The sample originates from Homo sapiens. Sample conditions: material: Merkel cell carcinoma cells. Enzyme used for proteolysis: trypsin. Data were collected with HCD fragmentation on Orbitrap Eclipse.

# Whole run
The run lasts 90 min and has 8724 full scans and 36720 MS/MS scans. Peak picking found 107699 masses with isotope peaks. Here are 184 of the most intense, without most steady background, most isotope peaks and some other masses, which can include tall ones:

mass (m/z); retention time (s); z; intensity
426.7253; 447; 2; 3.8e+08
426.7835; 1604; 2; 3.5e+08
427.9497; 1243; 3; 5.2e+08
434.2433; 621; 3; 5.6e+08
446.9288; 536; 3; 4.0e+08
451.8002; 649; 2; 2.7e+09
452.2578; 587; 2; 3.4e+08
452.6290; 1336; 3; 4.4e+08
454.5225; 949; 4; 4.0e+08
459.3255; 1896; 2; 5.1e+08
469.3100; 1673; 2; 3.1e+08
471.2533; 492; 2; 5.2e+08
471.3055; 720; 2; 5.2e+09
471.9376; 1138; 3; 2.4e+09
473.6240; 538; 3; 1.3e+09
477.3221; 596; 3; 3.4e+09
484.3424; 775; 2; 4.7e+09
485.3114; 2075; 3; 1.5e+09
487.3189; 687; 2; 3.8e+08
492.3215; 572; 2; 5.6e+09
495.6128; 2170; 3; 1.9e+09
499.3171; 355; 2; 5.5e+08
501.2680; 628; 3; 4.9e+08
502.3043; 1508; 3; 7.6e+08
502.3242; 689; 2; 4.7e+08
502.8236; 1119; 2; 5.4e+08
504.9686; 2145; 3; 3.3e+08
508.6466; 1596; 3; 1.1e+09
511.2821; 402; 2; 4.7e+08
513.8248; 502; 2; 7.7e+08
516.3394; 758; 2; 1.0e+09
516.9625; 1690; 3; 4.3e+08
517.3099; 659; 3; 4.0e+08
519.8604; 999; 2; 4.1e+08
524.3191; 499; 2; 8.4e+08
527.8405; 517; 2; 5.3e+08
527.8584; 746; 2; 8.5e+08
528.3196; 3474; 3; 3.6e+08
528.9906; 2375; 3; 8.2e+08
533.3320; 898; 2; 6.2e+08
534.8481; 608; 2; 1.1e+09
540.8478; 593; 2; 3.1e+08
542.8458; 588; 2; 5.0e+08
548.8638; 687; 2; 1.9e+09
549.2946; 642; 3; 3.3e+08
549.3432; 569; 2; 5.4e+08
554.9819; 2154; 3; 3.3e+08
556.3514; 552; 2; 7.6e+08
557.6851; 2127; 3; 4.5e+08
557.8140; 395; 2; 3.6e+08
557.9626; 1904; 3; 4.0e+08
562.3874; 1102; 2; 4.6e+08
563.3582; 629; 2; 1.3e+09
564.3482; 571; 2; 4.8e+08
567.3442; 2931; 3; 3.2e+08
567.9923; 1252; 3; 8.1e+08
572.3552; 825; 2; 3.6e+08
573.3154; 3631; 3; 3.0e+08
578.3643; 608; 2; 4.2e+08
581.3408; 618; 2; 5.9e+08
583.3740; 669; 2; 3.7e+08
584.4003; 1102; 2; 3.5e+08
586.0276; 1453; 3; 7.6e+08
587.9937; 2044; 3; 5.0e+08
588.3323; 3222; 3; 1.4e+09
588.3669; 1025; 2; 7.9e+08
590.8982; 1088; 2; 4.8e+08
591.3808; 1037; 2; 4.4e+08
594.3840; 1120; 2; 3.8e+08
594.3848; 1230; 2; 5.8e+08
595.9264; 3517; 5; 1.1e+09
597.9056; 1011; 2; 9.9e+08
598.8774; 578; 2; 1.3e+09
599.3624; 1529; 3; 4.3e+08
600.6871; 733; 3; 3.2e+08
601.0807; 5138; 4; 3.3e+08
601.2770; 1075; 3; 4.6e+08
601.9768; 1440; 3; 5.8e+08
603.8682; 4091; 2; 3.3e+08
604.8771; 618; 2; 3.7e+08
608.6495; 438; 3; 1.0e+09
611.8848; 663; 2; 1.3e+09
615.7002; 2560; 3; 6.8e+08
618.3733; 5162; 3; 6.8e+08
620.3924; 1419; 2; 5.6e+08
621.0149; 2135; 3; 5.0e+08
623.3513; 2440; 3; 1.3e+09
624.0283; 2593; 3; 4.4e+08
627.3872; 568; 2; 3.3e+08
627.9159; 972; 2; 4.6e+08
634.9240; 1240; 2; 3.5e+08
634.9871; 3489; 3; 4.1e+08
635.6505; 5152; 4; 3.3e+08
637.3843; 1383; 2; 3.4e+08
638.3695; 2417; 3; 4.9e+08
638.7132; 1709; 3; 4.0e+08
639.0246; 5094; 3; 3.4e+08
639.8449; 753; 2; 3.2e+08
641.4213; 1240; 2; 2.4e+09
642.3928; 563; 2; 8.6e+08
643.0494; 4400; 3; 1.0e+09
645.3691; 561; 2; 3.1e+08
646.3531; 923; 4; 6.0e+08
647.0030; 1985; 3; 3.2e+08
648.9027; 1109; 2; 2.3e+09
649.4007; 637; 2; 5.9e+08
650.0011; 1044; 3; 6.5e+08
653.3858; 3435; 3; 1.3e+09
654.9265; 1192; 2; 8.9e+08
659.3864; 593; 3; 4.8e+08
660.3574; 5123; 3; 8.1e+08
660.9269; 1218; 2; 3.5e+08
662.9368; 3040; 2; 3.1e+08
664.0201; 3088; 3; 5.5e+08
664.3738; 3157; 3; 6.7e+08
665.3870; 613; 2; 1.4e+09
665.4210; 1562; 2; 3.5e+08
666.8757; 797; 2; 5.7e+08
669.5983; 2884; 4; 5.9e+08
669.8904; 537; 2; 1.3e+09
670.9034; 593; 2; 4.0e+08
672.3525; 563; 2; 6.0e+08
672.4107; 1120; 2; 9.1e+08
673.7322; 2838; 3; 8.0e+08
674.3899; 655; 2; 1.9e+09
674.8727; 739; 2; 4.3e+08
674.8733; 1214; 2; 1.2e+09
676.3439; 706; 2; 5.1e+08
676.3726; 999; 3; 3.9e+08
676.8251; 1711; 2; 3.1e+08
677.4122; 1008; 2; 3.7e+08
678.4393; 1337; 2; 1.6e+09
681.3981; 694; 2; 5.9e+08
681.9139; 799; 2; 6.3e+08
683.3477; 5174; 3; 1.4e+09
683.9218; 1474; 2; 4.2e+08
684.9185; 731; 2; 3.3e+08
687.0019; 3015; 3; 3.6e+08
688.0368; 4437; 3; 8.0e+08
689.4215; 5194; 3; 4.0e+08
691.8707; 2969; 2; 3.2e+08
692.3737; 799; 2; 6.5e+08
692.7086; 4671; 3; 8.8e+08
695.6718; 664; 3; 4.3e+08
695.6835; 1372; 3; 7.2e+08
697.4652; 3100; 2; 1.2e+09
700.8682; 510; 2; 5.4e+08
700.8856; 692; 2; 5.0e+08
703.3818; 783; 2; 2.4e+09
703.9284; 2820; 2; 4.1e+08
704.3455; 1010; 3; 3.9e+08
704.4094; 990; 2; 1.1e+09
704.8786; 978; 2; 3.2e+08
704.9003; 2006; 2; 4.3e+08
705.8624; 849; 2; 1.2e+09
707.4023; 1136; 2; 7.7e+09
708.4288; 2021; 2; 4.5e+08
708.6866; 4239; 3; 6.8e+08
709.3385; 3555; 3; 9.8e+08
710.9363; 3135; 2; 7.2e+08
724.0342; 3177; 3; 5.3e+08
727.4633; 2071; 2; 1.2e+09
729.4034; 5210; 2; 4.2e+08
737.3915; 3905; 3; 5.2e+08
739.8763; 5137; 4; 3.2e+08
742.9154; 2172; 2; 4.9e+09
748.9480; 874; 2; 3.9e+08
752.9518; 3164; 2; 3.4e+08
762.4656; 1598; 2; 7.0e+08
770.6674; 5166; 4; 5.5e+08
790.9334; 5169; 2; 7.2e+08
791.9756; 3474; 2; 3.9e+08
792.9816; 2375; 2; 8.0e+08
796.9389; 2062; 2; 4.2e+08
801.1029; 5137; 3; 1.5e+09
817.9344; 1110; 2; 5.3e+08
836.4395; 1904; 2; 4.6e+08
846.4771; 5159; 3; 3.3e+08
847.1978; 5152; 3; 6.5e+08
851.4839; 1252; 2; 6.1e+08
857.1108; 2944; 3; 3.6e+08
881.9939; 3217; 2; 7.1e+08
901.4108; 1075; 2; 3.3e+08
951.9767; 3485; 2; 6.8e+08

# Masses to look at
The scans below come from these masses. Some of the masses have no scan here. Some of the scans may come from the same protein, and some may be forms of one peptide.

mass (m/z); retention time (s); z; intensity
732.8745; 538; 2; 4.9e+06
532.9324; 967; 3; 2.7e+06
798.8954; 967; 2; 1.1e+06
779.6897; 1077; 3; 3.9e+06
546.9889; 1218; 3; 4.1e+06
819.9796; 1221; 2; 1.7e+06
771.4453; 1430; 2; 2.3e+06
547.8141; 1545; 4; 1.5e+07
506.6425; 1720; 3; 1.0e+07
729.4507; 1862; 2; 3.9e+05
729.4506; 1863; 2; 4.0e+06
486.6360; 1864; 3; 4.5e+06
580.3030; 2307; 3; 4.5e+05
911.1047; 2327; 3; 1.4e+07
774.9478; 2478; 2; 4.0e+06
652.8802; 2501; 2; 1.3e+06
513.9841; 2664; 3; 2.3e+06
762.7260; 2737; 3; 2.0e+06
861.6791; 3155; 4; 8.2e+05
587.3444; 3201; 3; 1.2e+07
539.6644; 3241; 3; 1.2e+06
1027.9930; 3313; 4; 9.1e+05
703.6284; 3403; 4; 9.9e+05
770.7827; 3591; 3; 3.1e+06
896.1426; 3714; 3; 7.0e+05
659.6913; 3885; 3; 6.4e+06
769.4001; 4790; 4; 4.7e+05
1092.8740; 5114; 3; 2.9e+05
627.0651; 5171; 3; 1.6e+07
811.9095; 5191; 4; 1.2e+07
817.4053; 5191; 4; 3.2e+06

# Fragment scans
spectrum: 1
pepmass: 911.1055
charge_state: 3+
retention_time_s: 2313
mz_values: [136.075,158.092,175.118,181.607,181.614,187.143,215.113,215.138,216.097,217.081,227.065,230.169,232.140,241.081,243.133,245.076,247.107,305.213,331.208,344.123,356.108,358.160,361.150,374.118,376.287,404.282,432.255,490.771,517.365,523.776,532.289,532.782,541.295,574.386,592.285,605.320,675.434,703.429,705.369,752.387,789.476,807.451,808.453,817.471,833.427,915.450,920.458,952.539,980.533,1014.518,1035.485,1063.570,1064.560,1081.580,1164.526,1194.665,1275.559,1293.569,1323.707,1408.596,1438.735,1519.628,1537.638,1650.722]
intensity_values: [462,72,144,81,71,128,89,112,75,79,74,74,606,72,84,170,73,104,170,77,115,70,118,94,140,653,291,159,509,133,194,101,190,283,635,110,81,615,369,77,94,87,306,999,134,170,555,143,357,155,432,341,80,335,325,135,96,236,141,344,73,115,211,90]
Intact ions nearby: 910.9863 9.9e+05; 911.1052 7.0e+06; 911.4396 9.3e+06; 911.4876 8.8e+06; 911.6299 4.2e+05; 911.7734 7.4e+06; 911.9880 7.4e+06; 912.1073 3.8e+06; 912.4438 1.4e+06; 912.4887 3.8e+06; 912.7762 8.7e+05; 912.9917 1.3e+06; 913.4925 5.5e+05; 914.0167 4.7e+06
Suggested sequence: (+304.21)-VLGENYTLEDEEDSQIC(+57.02)TVGR, near certain
Fragment matches: b5 817.471, b1 404.282, y5 592.285, b4 703.429, y2 232.140, y8 920.458, b2 517.365, imm(Y) 136.075, y9 1035.485, y6 705.369, b6 980.533, y12 1408.596, b7-H2O 1063.570, b7 1081.580, y10 1164.526, y4 432.255, b3 574.386, y11 1293.569, y13 1537.638, y3 331.208, int ED 245.076, y1 175.118, a6 952.539, b9 1323.707, a1 376.287, b8 1194.665, y7 833.427, int TL-CO 187.143, int C(+57.02)TV 361.150, int EDE-H2O 356.108, y13-H2O 1519.628, int TL 215.138, intact tag 305.213, y11-H2O 1275.559, a5 789.476, int EDE 374.118, y14 1650.722, y2-NH3 215.113, int LE 243.133, a4 675.434, b7-NH3 1064.560, int ED-CO 217.081, int SQ 216.097, int ED-H2O 227.065, b10 1438.735, y1-NH3 158.092, int LED 358.160

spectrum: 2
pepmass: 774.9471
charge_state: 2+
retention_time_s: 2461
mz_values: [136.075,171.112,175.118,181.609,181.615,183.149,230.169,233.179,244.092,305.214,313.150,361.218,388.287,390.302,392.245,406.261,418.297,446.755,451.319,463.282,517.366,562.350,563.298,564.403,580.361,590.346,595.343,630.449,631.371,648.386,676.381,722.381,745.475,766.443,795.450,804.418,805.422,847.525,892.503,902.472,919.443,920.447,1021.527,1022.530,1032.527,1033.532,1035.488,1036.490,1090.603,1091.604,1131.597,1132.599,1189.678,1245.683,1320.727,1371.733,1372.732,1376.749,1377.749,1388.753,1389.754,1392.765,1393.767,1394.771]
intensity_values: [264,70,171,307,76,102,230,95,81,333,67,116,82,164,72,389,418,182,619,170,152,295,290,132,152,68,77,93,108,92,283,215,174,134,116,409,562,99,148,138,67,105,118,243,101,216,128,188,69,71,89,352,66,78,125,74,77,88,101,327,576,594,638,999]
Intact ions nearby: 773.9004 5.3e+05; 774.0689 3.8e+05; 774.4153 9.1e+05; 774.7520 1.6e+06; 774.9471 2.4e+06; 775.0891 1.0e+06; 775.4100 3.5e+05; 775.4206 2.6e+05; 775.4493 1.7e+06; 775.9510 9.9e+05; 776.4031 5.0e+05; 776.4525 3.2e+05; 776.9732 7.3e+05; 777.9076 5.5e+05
Suggested sequence: (+304.21)-LVLDTVNEVSR, near certain
Fragment matches: b1 418.297, y7 804.418, intact tag 305.214, b4 745.475, y1 175.118, a1 390.302, b2 517.366, y3 361.218, y9 1032.527, b3 630.449, y10 1131.597, y8 919.443
Likely co-fragmented peptide: (+304.21)-SAVC(+57.02)IADPLPTPSQEK(+304.21)/3 at m/z 774.42, with y1 451.319, b2 463.282, b3 562.350, y2 580.361, b4 722.381, y4 795.450, y5 892.503, b7 1021.527, y7 1090.603

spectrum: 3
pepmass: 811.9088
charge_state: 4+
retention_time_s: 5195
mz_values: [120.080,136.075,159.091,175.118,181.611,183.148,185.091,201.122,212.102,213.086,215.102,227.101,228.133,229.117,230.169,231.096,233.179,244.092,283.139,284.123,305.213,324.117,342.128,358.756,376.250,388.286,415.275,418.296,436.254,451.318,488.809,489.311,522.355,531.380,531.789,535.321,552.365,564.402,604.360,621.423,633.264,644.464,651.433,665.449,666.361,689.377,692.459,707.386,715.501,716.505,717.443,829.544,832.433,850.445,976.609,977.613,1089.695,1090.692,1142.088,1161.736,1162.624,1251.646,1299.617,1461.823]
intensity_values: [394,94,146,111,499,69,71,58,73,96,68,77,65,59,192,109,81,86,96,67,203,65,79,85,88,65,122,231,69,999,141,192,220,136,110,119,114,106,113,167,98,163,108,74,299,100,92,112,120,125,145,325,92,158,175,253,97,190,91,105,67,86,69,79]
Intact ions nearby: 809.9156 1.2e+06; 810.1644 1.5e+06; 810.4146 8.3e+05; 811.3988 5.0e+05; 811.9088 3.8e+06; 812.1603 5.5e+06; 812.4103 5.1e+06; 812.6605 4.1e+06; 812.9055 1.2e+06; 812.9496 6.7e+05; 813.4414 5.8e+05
Suggested sequence: (+304.21)-MVMPSWFDLMGLSPDAPEDEAGIK(+304.21), very likely
Fragment matches: y1 451.318, imm(F) 120.080, b3 666.361, intact tag 305.213, y3 621.423, b5 850.445, imm(W) 159.091, b2 535.321, y2 564.402, int PSWFD 633.264, y4 692.459, b5-H2O 832.433, int PED 342.128, b1 436.254, y8 1162.624, int PDA 284.123, int PED-H2O 324.117

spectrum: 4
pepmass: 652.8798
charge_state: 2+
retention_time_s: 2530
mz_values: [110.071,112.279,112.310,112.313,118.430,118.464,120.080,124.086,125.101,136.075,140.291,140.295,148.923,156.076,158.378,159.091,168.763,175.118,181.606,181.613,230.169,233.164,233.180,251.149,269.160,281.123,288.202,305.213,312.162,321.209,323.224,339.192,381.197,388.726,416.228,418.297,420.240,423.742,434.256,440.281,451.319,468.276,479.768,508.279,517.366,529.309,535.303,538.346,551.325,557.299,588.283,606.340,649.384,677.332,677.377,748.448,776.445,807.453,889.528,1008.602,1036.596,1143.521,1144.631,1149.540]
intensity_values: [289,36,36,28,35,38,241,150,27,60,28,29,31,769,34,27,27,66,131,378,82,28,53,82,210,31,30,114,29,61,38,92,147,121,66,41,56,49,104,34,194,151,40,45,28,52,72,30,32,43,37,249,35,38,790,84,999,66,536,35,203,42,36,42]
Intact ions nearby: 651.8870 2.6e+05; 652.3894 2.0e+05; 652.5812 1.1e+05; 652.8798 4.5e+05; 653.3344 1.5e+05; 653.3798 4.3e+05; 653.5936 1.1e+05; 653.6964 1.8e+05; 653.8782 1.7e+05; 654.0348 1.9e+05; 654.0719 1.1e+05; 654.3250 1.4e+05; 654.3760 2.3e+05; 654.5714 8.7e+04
Suggested sequence: (+304.21)-ETAAVIFLH, near certain
Fragment matches: b5 776.445, b4 677.377, y1 156.076, b6 889.528, imm(H) 110.071, b3 606.340, imm(F) 120.080, y2 269.160, b7 1036.596, intact tag 305.213, b1 434.256, a5 748.448, y2-H2O 251.149, b2 535.303, y3 416.228, y4 529.309, a7 1008.602, a4 649.384

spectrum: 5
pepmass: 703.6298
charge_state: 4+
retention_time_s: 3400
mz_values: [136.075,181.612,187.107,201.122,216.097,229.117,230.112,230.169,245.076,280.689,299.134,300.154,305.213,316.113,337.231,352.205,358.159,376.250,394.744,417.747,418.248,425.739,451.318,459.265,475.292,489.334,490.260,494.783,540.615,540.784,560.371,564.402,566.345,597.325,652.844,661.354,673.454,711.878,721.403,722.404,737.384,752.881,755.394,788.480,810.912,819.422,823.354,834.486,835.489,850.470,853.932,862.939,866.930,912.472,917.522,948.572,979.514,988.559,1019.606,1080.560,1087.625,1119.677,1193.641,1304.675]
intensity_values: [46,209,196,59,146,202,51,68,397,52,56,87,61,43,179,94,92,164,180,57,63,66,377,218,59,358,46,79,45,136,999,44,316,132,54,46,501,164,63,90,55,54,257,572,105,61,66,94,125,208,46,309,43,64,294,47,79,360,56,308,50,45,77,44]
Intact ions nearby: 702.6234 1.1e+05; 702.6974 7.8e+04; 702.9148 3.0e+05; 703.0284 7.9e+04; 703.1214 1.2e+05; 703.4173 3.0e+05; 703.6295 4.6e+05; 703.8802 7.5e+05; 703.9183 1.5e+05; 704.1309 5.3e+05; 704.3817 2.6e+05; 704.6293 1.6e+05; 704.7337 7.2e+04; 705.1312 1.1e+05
Suggested sequence: (+304.21)-ALALDEAVSQSTQITEFHDK(+304.21), near certain
Fragment matches: b3 560.371, b5 788.480, b4 673.454, int DE 245.076, y1 451.318, b7 988.559, b2 489.334, y2 566.345, y12^2 862.939, y6 1080.560, b6 917.522, y10^2 755.394, y4 850.470, int LD 229.117, int VS 187.107, y9^2 711.878, b1 376.250, int SQ 216.097, y6^2 540.784, y7^2 597.325, y11-NH3^2 810.912, y3^2 352.205, int LDE 358.159, int ALD 300.154, y5 979.514, y7 1193.641, y4^2 425.739, y13^2 912.472, intact tag 305.213, y11^2 819.422, int LD-CO 201.122, y8-NH3^2 652.844, int TQ 230.112, b8 1087.625, y12-H2O^2 853.932, y5^2 490.260, y8^2 661.354, y8-NH3 1304.675, int DEA 316.113

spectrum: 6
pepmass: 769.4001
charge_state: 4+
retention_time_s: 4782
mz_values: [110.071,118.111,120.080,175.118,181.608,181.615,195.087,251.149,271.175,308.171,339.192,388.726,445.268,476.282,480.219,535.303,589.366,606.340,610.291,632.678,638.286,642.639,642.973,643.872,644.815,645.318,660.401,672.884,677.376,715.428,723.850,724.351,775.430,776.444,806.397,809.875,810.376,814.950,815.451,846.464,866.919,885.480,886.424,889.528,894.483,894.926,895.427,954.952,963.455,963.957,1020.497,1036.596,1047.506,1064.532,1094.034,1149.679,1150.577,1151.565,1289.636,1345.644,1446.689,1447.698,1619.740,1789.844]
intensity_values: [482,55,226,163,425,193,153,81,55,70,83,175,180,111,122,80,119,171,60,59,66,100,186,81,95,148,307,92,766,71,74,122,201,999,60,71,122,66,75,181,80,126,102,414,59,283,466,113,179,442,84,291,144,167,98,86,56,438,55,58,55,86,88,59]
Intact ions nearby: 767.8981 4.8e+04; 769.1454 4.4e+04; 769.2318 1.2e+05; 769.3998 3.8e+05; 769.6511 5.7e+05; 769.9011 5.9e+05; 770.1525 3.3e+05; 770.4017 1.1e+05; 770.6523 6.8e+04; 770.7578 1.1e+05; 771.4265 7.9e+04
Against scan 4, the neutral mass is about 1769.83 Da heavier. Recurring here: that scan's b2, b3, b4, b5, b6 and b7.
Suggested sequence: (+304.21)-ETAAVIFLHGLGDTGHSW(+31.99)ADALSTIR, very likely
Fragment matches: b5 776.444, b4 677.376, imm(H) 110.071, y17^2+i 895.427, y10 1151.565, b6 889.528, y6 660.401, b7 1036.596, y17^2 894.926, imm(F) 120.080, y7 775.430, y18^3+i 642.973, y8 846.464, y18^2 963.455, b3 606.340, y9 1064.532, y1 175.118, int HG 195.087, y11^2+i 645.318, y9-NH3 1047.506, y13^2+i 724.351, y15^2+i 810.376, y5 589.366, y4 476.282, y18^3 642.639, y11^2 644.815, b8 1149.679, y13+i 1447.698, b9^2 643.872, int LH 251.149, b2 535.303, b13^2+i 815.451, y13^2 723.850, y15^2 809.875, int LHG 308.171, b13^2 814.950, y12 1345.644, b19^2 1150.577, y13 1446.689, y2-NH3 271.175

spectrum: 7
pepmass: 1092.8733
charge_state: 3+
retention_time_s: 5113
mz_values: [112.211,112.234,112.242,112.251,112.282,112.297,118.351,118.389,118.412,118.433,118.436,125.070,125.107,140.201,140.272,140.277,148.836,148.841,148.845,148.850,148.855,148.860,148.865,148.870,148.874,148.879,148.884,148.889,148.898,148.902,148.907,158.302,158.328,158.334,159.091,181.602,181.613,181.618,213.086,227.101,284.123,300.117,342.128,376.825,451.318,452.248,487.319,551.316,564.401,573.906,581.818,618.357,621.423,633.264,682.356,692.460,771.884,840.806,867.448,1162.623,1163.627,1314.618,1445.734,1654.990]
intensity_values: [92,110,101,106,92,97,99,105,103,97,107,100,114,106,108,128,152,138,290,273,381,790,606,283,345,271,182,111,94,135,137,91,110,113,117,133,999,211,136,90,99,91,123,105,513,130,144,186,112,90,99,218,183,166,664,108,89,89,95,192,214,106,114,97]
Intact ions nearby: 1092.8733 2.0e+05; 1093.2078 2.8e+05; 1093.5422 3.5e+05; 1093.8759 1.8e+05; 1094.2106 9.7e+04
Against scan 3, this peptide measures about 31.99 Da heavier. Recurring here: that scan's y1, y2, y3, y4 and y8.
Suggested sequence: (+304.21)-M(+15.99)VMPSWFDLM(+15.99)GLSPDAPEDEAGIK(+304.21), very likely
Fragment matches: b3 682.356, y1 451.318, b3-CH4SO 618.357, y8+i 1163.627, y8 1162.623, b2 551.316, y3 621.423, int PSWFD 633.264, b2-CH4SO 487.319, b1 452.248, int PED 342.128, imm(W) 159.091, y11 1445.734, y2 564.401, y4 692.460, b8 1314.618, int PDA 284.123, y8^2 581.818, int SPD 300.117

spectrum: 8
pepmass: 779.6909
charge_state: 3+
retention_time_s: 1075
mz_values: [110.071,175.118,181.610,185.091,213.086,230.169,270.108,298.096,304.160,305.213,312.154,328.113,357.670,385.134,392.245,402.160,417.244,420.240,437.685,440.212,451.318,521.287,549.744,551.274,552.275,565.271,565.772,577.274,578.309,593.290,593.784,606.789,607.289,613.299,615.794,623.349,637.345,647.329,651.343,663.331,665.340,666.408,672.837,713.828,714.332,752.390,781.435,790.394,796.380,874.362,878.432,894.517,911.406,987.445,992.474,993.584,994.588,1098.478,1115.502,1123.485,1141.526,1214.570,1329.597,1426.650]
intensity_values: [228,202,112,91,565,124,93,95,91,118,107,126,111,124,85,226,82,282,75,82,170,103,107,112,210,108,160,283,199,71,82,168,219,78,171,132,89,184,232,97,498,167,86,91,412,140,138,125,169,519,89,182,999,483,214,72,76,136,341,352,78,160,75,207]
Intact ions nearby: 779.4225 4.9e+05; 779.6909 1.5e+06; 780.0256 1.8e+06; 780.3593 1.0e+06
Suggested sequence: (+304.21)-DTGSMDPDVQLC(+57.02)HC(+57.02)IER, near certain
Fragment matches: b6 911.406, int DP 213.086, y6 874.362, b4 665.340, y7 987.445, y5 714.332, b8 1123.485, y8 1115.502, y4 577.274, b1 420.240, imm(H) 110.071, y11 1426.650, y1 175.118, b3 578.309, b4-H2O 647.329, b5 796.380, y9 1214.570, y8-NH3 1098.478, int DPD 328.113, intact tag 305.213, y5^2 357.670, int PDV 312.154, y8-NH3^2 549.744, b2 521.287, int C(+57.02)H 298.096, y2 304.160, int DP-CO 185.091, y11^2 713.828, a4 637.345, a1 392.245, int PDVQ 440.212, y3 417.244, y6^2 437.685, y10 1329.597
Likely co-fragmented peptide: (+304.21)-DVAC(+57.02)GANHTLVLDSQK(+304.21)/3 at m/z 779.42, with y1 451.318, y3 666.408, y4 781.435, b6 878.432, y5 894.517, b7 992.474, y6 993.584

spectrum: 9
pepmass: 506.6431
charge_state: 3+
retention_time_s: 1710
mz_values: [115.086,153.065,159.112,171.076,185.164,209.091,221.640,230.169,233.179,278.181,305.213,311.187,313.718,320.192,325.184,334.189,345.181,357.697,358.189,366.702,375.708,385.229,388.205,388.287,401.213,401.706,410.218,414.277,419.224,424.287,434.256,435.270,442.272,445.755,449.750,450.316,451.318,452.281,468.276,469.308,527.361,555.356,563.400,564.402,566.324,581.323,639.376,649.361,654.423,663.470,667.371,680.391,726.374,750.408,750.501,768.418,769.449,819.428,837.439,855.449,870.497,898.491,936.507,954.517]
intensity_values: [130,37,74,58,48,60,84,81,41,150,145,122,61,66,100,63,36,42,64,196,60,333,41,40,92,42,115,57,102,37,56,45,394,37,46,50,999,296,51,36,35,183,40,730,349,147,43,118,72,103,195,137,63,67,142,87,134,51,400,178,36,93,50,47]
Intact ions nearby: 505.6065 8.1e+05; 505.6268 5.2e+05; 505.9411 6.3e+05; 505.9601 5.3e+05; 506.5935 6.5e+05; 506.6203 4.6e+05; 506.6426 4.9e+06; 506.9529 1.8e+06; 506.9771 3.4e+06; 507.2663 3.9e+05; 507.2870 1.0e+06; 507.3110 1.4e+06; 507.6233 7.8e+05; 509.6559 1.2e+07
Suggested sequence: (+304.21)-FNTTSVIK(+304.21), near certain
Fragment matches: y1 451.318, y2 564.402, b5-H2O 837.439, b2 566.324, b1 452.281, b3 667.371, b5 855.449, intact tag 305.213, y4 750.501, b3-H2O 649.361, y3 663.470, b4 768.418, b4-H2O 750.408, b6-H2O 936.507, b6 954.517, a3 639.376, a1 424.287

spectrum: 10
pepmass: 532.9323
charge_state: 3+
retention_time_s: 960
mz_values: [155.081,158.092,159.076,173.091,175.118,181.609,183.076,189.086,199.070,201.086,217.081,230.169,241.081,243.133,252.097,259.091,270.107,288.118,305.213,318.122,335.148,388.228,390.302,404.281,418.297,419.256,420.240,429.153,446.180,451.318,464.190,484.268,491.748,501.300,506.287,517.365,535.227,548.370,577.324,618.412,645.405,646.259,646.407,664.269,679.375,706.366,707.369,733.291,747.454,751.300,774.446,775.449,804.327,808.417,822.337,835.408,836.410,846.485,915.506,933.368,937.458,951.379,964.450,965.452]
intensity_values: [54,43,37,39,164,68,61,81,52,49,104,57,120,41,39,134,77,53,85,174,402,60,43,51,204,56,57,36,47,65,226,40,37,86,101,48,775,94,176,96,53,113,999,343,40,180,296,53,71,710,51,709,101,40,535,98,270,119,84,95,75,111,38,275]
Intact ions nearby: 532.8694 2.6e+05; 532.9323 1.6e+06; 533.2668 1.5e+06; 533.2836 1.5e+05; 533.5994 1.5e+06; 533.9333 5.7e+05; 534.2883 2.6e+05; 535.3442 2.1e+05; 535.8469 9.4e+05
Suggested sequence: (+304.21)-LDIEASEAEC(+57.02)R, near certain
Fragment matches: b3 646.407, y4 535.227, y6 751.300, b4 775.449, y7 822.337, y2 335.148, y5 664.269, y3 464.190, b1 418.297, y2-NH3 318.122, y1 175.118, b5 846.485, y5-H2O 646.259, y8 951.379, int SE 217.081, y7-H2O 804.327, a3 618.412, y8-H2O 933.368, intact tag 305.213, b6-H2O 915.506, int SE-CO 189.086, int EAS-H2O 270.107, a4 747.454, int EA-H2O 183.076, int EAS 288.118, y6-H2O 733.291, int SE-H2O 199.070, int EA 201.086, y3-H2O 446.180, a1 390.302, y1-NH3 158.092, int IE 243.133, int EA-CO 173.091, int AS 159.076

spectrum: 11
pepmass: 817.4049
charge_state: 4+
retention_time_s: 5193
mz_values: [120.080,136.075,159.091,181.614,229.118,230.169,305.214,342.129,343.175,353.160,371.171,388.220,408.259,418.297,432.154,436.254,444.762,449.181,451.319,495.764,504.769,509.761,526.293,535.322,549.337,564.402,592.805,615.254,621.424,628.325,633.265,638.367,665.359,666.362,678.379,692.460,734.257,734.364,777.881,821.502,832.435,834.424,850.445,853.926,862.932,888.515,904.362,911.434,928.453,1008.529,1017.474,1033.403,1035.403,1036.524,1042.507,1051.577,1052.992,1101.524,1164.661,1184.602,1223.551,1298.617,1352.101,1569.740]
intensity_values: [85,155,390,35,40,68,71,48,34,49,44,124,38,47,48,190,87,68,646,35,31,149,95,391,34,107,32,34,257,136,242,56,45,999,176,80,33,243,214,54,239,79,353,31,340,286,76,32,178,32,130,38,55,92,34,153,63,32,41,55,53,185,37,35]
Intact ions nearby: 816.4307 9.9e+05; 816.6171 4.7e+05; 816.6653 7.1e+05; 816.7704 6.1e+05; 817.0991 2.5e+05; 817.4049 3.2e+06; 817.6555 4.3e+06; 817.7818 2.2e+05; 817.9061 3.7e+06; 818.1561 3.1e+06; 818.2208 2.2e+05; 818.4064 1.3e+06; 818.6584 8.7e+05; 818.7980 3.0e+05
Relative to scan 3, this peptide measures about 21.98 Da heavier. The peaks in common include that scan's b1, b2, b3, b5, y1, y2, y3 and y4. Moved by the same mass: scan 3's y8 to 1184.602.
Suggested sequence: (+304.21)-MVMPSWFDLMGLSPDAPEDEAGIK(+304.21), carrying a sodium ion in place of a proton (+21.982 Da) at an undetermined site, very likely
Fragment matches: b3 666.362, y1 451.319, b2 535.322, imm(W) 159.091, b5 850.445, y14^2 862.932, y3 621.424, y11^2 734.364, int PSWFD 633.265, b5-H2O 832.435, y12^2 777.881, b1 436.254, b8 1298.617, y15^2 928.453, y9^2 628.325, y2 564.402, b6 1036.524, imm(F) 120.080, y4 692.460, y13^2 834.424, intact tag 305.214, int WFD 449.181, a3 638.367, y8 1184.602, y5 821.502, int PSW-H2O 353.160, int PSW 371.171, int DL 229.118, a1 408.259, y17^2 1042.507, a6 1008.529, y8^2 592.805, y14-H2O^2 853.926

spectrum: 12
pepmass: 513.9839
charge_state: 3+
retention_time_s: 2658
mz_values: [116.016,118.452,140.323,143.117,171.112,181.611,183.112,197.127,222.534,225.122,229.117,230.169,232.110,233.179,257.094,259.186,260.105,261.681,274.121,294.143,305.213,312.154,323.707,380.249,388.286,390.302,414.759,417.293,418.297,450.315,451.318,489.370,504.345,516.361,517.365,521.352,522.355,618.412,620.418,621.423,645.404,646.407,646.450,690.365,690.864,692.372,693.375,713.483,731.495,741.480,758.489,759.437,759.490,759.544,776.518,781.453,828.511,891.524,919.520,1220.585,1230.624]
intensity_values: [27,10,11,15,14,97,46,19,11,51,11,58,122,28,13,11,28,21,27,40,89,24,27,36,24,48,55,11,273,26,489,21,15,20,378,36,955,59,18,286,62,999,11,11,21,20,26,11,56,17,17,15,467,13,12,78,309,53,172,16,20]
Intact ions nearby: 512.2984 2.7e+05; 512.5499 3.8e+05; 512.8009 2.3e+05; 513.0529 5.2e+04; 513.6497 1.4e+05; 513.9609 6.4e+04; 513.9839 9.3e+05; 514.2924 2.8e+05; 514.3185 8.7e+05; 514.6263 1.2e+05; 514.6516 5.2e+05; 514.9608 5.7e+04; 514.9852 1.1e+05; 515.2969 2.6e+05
Suggested sequence: (+304.21)-LVELC(+57.02)VAK(+304.21), near certain
Fragment matches: b3 646.407, y2 522.355, y1 451.318, b4 759.490, b2 517.365, y3 621.423, b1 418.297, b5 919.520, int C(+57.02)V-CO 232.110, intact tag 305.213, y4 781.453, a3 618.412, a4 731.495, a5 891.524, a1 390.302, int C(+57.02)V 260.105, int LC(+57.02) 274.121, a2 489.370, y2^2 261.681, b4-H2O 741.480, int VA-CO 143.117, y2-H2O 504.345, int VA 171.112, int VE 229.117

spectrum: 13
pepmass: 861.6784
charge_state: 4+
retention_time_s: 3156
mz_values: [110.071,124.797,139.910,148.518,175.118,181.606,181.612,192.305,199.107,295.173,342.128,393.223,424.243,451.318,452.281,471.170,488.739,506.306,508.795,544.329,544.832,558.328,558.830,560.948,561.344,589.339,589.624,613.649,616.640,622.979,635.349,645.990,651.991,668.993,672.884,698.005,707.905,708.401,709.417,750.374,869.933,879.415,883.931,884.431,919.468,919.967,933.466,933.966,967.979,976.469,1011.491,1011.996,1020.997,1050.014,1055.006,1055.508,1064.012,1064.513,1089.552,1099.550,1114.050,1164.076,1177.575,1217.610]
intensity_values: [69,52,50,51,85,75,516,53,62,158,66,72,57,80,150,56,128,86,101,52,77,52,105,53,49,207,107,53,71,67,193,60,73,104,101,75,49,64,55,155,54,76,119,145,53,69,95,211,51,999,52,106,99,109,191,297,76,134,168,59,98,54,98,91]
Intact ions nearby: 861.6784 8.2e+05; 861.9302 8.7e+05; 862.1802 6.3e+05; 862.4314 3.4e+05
Suggested sequence: (+304.21)-FHIYNGTRPC(+57.02)ESVSSSVQLPEDELFAR isolated at M+1, very likely; else (+304.21)-FHIYN(+0.98)GTRPC(+57.02)ESVSSSVQLPEDELFAR, long shot
The extra dalton could be deamidation or an isotope peak.
Fragment matches for the leading candidate: y8 976.469, b16-NH3^2 1055.508, b13^2+i 933.966, b2 589.339, y5 635.349, b16-H2O^2 1055.006, y9 1089.552, b2^2 295.173, y6 750.374, b1 452.281, b12^2+i 884.431, b16^2+i 1064.513, y8^2 488.739, b12^2 883.931, b12^3 589.624, b15-H2O^2+i 1011.996, b18^2 1177.575, b13^2 933.466, y10 1217.610, y4 506.306, y1 175.118, b16^2 1064.012, y7 879.415, y3 393.223, imm(H) 110.071, int PED 342.128, b4-H2O^2 424.243, int PEDE 471.170, b15-H2O^2 1011.491, b14-H2O^2 967.979, a2 561.344

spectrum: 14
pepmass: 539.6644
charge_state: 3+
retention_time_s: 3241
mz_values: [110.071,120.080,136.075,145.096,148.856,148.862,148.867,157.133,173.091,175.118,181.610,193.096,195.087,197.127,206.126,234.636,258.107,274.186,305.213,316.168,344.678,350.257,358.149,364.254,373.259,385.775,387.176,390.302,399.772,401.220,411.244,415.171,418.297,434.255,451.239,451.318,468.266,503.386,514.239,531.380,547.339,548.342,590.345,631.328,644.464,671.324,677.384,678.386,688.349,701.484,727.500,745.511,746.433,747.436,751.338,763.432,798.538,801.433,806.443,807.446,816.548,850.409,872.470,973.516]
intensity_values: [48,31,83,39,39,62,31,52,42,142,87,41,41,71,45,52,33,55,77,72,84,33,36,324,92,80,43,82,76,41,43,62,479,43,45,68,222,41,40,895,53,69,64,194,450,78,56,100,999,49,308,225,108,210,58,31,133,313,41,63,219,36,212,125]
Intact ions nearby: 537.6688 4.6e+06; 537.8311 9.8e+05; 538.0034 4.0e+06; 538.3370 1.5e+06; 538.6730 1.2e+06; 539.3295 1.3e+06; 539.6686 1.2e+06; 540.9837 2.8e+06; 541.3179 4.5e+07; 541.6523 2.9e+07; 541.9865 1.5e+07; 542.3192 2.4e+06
Suggested sequence: (+304.21)-LLLTAIGYGHVR, near certain
Fragment matches: y6 688.349, b2 531.380, b1 418.297, b3 644.464, y7 801.433, b4-H2O 727.500, b4 745.511, y4 468.266, b5 816.548, y8 872.470, y5 631.328, y1 175.118, b5-H2O 798.538, y9 973.516, y6^2 344.678, imm(Y) 136.075, a1 390.302, y6-NH3 671.324, intact tag 305.213, y5^2 316.168, int GYGH 415.171, y2 274.186, y4^2 234.636, imm(H) 110.071, y4-NH3 451.239, y3^2 206.126, y3 411.244, int TA 173.091, a2 503.386, int GH 195.087, y7^2 401.220, int TA-CO 145.096, int YGH 358.149

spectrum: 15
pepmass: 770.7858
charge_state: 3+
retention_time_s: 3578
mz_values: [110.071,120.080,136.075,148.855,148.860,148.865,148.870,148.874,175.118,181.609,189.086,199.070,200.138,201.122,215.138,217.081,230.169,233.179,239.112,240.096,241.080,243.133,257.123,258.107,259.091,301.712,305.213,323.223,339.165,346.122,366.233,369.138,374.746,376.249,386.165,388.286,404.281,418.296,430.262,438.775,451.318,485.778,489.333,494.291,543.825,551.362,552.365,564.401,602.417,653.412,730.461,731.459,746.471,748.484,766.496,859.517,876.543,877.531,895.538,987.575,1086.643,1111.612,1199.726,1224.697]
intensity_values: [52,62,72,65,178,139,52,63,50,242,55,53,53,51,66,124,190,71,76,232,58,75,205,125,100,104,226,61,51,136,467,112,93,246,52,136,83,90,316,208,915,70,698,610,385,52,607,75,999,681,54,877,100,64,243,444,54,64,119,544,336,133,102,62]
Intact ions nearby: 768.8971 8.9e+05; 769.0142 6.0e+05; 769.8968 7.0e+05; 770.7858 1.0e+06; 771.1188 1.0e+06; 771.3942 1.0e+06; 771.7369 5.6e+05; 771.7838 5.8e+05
Suggested sequence: (+304.21)-AILEQQVLSEELTTK(+304.21), near certain
Fragment matches: b3 602.417, y1 451.318, b4 731.459, b2 489.333, y3 653.412, y2 552.365, b6 987.575, b5 859.517, b7 1086.643, b1 376.249, y4 766.496, int EQ-H2O 240.096, intact tag 305.213, int QQ 257.123, int SEE 346.122, y7 1111.612, int EQ 258.107, int SE 217.081, y5 895.538, b8 1199.726, int EE 259.091, y4-H2O^2 374.746, int LE 243.133, int LT 215.138, y5-H2O 877.531, y4-H2O 748.484, y8 1224.697, int EE-H2O 241.080, int SE-CO 189.086, int SE-H2O 199.070, int EQQ 386.165, int LS 201.122

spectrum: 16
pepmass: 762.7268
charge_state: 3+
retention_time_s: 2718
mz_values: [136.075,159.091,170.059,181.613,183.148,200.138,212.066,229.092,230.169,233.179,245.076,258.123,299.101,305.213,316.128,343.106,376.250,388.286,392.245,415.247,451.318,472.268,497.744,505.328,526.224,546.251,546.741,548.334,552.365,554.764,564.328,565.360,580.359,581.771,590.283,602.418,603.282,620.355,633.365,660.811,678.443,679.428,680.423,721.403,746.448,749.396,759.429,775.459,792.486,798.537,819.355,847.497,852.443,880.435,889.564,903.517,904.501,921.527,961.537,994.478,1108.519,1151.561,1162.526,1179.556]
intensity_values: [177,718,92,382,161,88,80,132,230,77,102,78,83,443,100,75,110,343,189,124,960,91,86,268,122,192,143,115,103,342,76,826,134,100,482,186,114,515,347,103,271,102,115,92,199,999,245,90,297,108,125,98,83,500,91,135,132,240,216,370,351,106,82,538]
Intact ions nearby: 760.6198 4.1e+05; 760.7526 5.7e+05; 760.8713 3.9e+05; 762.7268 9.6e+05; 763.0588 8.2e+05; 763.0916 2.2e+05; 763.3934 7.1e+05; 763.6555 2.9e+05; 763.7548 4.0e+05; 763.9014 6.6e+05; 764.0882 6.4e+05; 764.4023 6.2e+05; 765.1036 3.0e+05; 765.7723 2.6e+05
Suggested sequence: (+304.21)-SIDEMNNAWENLNK(+304.21), near certain
Fragment matches: b4 749.396, y1 451.318, y2 565.360, imm(W) 159.091, b8 1179.556, b3 620.355, b5 880.435, intact tag 305.213, b6 994.478, b7 1108.519, y4 792.486, y3 678.443, b2 505.328, y5 921.527, b1 392.245, y5-H2O 903.517, int NN 229.092, y5-NH3 904.501, y2-NH3 548.334, a8 1151.561, int DE 245.076, int WE 316.128, a4 721.403, y4-NH3 775.459, a5 852.443, b8-NH3 1162.526, int AW 258.123

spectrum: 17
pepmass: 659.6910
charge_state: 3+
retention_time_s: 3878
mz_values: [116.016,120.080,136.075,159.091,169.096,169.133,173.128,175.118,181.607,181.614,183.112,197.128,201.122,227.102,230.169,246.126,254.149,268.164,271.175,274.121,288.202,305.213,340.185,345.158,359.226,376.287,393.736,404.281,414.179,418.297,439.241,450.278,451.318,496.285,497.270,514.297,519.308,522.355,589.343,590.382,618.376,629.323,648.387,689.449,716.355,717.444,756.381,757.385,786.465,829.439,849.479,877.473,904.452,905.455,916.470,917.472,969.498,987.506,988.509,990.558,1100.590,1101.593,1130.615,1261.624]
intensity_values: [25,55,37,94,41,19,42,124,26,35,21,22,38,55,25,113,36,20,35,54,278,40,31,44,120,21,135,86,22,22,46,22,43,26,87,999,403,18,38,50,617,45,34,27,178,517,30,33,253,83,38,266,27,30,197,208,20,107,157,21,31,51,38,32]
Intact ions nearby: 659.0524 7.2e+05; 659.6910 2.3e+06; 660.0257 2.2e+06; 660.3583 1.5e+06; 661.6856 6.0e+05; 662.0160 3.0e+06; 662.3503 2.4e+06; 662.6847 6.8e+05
Suggested sequence: (+304.21)-VDVVC(+57.02)LASLSDPELR, near certain
Fragment matches: y4 514.297, b3 618.376, b4 717.444, b2 519.308, y2 288.202, b5 877.473, y8+i 917.472, y8 916.470, y6 716.355, y1 175.118, int C(+57.02)L-CO 246.126, y9 987.506, y4-NH3 497.270, b1 404.281, y7 829.439, int PE 227.102, int C(+57.02)L 274.121, a3 590.382, y5 629.323, int C(+57.02)LA 345.158, int SL-CO 173.128, intact tag 305.213, int SL 201.122, b8-H2O 1130.615, a5 849.479, y2-NH3 271.175, int PEL 340.185, y10 1100.590, a4 689.449, y4-H2O 496.285, a1 376.287, int SL-H2O 183.112, b6 990.558, y9-H2O 969.498

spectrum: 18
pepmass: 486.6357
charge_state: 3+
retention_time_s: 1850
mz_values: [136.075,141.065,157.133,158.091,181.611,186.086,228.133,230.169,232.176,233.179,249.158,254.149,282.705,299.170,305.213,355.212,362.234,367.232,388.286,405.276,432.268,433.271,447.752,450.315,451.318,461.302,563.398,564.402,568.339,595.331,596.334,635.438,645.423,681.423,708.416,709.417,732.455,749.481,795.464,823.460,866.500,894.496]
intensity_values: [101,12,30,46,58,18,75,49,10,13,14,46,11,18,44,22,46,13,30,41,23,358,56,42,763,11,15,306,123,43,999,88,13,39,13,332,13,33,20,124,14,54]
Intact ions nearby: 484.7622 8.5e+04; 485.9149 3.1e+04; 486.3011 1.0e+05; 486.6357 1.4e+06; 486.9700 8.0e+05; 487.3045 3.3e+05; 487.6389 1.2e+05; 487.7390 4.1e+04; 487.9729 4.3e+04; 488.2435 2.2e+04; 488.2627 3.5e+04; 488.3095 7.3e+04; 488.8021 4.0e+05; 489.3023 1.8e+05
Suggested sequence: (+304.21)-GAYLNALK(+304.21), very likely
Fragment matches: b3 596.334, y1 451.318, b2 433.271, b4 709.417, y2 564.402, b5 823.460, a3 568.339, imm(Y) 136.075, y3 635.438, int LN 228.133, b6 894.496, int NA-CO 158.091, b1 362.234, intact tag 305.213, a2 405.276, a4 681.423, y4 749.481, a5 795.464, int NA 186.086, int LNA 299.170, a6 866.500, y4-NH3 732.455, y2^2 282.705

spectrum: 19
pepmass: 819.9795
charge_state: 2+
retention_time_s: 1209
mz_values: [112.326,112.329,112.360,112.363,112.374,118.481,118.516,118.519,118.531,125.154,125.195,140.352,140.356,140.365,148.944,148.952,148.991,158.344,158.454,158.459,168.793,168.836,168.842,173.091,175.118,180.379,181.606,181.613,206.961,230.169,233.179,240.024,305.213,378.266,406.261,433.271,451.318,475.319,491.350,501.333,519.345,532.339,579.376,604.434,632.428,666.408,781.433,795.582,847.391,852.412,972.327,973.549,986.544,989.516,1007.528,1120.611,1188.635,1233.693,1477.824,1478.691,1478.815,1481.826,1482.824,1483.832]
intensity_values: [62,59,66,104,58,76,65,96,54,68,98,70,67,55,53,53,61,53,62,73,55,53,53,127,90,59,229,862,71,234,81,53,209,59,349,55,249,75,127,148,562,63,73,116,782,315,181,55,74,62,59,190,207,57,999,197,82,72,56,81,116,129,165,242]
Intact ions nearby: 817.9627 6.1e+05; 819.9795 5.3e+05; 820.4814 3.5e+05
Suggested sequence: (+304.21)-TLLPEDSQK(+304.21), near certain
Fragment matches: y6 1007.528, b3 632.428, b2 519.345, b1 406.261, y3 666.408, y1 451.318, intact tag 305.213, y7 1120.611, b6 973.549, y4 781.433, b2-H2O 501.333, a2 491.350, a3 604.434, b8 1188.635, y2 579.376, y8 1233.693, a1 378.266, y6-H2O 989.516

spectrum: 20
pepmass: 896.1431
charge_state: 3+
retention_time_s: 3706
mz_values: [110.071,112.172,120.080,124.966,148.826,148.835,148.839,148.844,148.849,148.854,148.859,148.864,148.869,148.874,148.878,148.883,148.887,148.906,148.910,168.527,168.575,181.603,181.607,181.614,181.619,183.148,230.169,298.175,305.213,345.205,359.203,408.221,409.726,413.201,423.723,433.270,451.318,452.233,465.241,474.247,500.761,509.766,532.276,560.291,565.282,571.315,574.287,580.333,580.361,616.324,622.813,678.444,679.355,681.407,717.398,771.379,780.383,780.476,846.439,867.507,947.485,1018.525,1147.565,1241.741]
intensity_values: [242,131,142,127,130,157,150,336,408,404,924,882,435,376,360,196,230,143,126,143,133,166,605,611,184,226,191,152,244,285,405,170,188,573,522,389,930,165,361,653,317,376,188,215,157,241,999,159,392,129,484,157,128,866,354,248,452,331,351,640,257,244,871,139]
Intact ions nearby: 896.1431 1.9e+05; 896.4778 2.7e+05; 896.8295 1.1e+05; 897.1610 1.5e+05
Suggested sequence: (+304.21)-QFHETAEPISDFLSVTEK(+304.21), near certain
Fragment matches: b7^2 574.287, y1 451.318, b7 1147.565, y3 681.407, b5^2 474.247, y5 867.507, int PISD 413.201, b4^2 423.723, b8^2 622.813, b11^2 780.383, b3^2 359.203, y2 580.361, b1 433.270, b6^2 509.766, b5-H2O^2 465.241, b3 717.398, b4 846.439, y4 780.476, b6-H2O^2 500.761, b5 947.485, b11-H2O^2 771.379, intact tag 305.213, b6 1018.525, imm(H) 110.071, b2 580.333, b7-H2O^2 565.282, int PIS 298.175, imm(F) 120.080, b9^2 679.355

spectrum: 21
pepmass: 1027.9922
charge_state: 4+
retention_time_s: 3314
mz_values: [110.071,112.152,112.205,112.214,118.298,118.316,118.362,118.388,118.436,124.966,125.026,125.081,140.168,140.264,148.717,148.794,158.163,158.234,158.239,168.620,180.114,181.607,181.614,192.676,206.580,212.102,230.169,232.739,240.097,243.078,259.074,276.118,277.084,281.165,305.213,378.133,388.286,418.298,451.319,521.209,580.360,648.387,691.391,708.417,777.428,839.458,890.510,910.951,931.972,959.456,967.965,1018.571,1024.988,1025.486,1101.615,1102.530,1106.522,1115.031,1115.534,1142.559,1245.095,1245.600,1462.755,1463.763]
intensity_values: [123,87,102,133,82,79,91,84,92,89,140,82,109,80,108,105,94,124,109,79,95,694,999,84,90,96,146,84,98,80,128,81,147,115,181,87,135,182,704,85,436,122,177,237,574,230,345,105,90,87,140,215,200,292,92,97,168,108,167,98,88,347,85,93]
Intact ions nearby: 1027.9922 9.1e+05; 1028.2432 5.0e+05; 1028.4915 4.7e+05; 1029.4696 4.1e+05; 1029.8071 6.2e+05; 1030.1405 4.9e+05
Suggested sequence: none found

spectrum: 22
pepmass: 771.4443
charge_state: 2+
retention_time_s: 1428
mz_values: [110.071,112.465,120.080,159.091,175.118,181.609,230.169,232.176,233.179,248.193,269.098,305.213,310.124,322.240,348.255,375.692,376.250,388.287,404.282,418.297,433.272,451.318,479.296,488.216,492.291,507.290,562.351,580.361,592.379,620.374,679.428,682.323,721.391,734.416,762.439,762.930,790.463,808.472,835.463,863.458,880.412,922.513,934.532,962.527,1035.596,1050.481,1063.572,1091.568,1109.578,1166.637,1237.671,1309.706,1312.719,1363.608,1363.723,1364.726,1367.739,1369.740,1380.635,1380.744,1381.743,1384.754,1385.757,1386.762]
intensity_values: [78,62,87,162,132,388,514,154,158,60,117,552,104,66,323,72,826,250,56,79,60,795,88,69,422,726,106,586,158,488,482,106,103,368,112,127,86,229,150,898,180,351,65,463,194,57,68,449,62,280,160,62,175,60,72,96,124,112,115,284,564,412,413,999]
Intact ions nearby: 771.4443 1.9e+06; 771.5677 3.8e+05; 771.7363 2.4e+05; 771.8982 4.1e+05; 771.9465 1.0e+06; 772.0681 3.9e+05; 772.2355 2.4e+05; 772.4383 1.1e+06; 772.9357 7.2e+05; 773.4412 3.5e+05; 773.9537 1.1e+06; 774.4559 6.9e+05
Suggested sequence: (+304.21)-AMLNEVEK(+304.21), near certain
Fragment matches: b5 863.458, b1 376.250, y1 451.318, b2 507.290, y2 580.361, intact tag 305.213, b3 620.374, y3 679.428, b6 962.527, b7 1091.568, b4 734.416, y5 922.513, a1 348.255, y7 1166.637, y4 808.472, y6 1035.596, a3 592.379, a5 835.463, p-NH3^2 762.930, p-H2O^2 762.439, y2-H2O 562.351, a2 479.296, y4-H2O 790.463, int MLNE 488.216, a7 1063.572, a6 934.532

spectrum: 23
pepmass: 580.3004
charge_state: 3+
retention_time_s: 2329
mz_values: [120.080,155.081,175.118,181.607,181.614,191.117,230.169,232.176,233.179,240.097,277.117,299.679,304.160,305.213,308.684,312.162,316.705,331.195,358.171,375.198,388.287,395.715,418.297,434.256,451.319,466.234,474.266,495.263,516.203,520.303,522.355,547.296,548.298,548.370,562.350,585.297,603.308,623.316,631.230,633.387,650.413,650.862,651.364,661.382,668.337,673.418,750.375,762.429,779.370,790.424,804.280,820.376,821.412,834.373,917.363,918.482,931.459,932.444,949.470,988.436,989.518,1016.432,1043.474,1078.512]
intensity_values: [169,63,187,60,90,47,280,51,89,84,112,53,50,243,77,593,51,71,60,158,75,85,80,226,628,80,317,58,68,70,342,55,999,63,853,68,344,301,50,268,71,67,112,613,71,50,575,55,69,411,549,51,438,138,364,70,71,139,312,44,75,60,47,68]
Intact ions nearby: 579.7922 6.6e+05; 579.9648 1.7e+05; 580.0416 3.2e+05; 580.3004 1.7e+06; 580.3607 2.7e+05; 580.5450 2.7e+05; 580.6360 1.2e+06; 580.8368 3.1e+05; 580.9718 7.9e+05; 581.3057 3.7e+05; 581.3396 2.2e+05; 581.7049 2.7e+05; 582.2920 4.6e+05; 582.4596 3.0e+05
Suggested sequence: (+304.21)-ENLEQAFEVAER, near certain
Fragment matches: b2 548.298, b3 661.382, y6 750.375, y7 821.412, b4 790.424, y5 603.308, y4 474.266, y8 949.470, a3 633.387, intact tag 305.213, b1 434.256, y1 175.118, imm(F) 120.080, y3 375.198, y8-NH3 932.444, int FE 277.117, y8-H2O^2 466.234, b6 989.518, y8-H2O 931.459, b5 918.482, a2 520.303, y9 1078.512, y5-H2O 585.297, y3-NH3 358.171, a4 762.429, y2 304.160

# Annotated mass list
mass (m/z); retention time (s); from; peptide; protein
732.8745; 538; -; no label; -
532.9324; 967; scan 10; (+304.21)-LDIEASEAEC(+57.02)R; MACF1
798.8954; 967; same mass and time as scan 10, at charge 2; (+304.21)-LDIEASEAEC(+57.02)R; MACF1
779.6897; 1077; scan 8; (+304.21)-DTGSMDPDVQLC(+57.02)HC(+57.02)IER; INTS2
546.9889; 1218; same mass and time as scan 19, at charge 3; (+304.21)-TLLPEDSQK(+304.21); MACF1
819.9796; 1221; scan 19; (+304.21)-TLLPEDSQK(+304.21); MACF1
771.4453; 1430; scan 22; (+304.21)-AMLNEVEK(+304.21); MACF1
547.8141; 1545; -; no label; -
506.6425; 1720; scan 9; (+304.21)-FNTTSVIK(+304.21); EFTUD2
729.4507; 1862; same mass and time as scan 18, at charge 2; (+304.21)-GAYLNALK(+304.21); USP9X (or a close relative)
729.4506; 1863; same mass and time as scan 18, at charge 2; (+304.21)-GAYLNALK(+304.21); USP9X (or a close relative)
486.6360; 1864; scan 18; (+304.21)-GAYLNALK(+304.21); USP9X (or a close relative)
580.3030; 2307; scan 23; (+304.21)-ENLEQAFEVAER; MACF1
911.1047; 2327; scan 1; (+304.21)-VLGENYTLEDEEDSQIC(+57.02)TVGR; EFTUD2
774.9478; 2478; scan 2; (+304.21)-LVLDTVNEVSR; MACF1
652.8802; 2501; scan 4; (+304.21)-ETAAVIFLH; LYPLA2
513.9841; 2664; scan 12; (+304.21)-LVELC(+57.02)VAK(+304.21); USP9X (or a close relative)
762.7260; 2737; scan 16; (+304.21)-SIDEMNNAWENLNK(+304.21); MACF1
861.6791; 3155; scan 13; (+304.21)-FHIYNGTRPC(+57.02)ESVSSSVQLPEDELFAR isolated at M+1; USP9X
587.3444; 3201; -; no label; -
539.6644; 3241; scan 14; (+304.21)-LLLTAIGYGHVR; USP9X (or a close relative)
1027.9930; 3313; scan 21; no label; -
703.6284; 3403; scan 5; (+304.21)-ALALDEAVSQSTQITEFHDK(+304.21); MACF1
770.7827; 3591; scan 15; (+304.21)-AILEQQVLSEELTTK(+304.21); MACF1
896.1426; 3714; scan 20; (+304.21)-QFHETAEPISDFLSVTEK(+304.21); MACF1
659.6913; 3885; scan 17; (+304.21)-VDVVC(+57.02)LASLSDPELR; INTS2
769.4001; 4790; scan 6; (+304.21)-ETAAVIFLHGLGDTGHSW(+31.99)ADALSTIR; LYPLA2
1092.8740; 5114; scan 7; (+304.21)-M(+15.99)VMPSWFDLM(+15.99)GLSPDAPEDEAGIK(+304.21); LYPLA2
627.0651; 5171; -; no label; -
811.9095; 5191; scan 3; (+304.21)-MVMPSWFDLMGLSPDAPEDEAGIK(+304.21); LYPLA2
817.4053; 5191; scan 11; (+304.21)-MVMPSWFDLMGLSPDAPEDEAGIK(+304.21), carrying a sodium ion in place of a proton (+21.982 Da) at an undetermined site; LYPLA2

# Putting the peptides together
- Scans 1 and 9: 2 peptides of 116 kDa U5 small nuclear ribonucleoprotein component (EFTUD2, Q15029). These scans cover residues 509-529 and 582-589 of its 972 residues.
- Scans 2, 5, 10, 15, 16, 19, 20, 22 and 23: 9 peptides of Microtubule-actin cross-linking factor 1, isoforms 1/2/3/4/5 (MACF1, Q9UPN3). These scans cover residues 253-264, 1463-1477, 4952-4959, 5179-5189, 5457-5474, 5617-5627, 5880-5899, 6086-6099 and 6622-6630 of its 7388 residues.
- Scans 3, 4, 6, 7 and 11: 3 peptides of Acyl-protein thioesterase 2 (LYPLA2, O95372). These scans cover residues 23-48 and 70-93 of its 231 residues.
- Scans 8 and 17: 2 peptides of Integrator complex subunit 2 (INTS2, Q9H0H0). These scans cover residues 29-43 and 1175-1191 of its 1204 residues.
- Scans 12, 13, 14 and 18: 4 peptides of Ubiquitin carboxyl-terminal hydrolase 9X (USP9X, Q93008). These scans cover residues 155-162, 184-210, 1146-1153 and 1157-1168 of its 2554 residues. 3 of the peptides could also come from a close relative.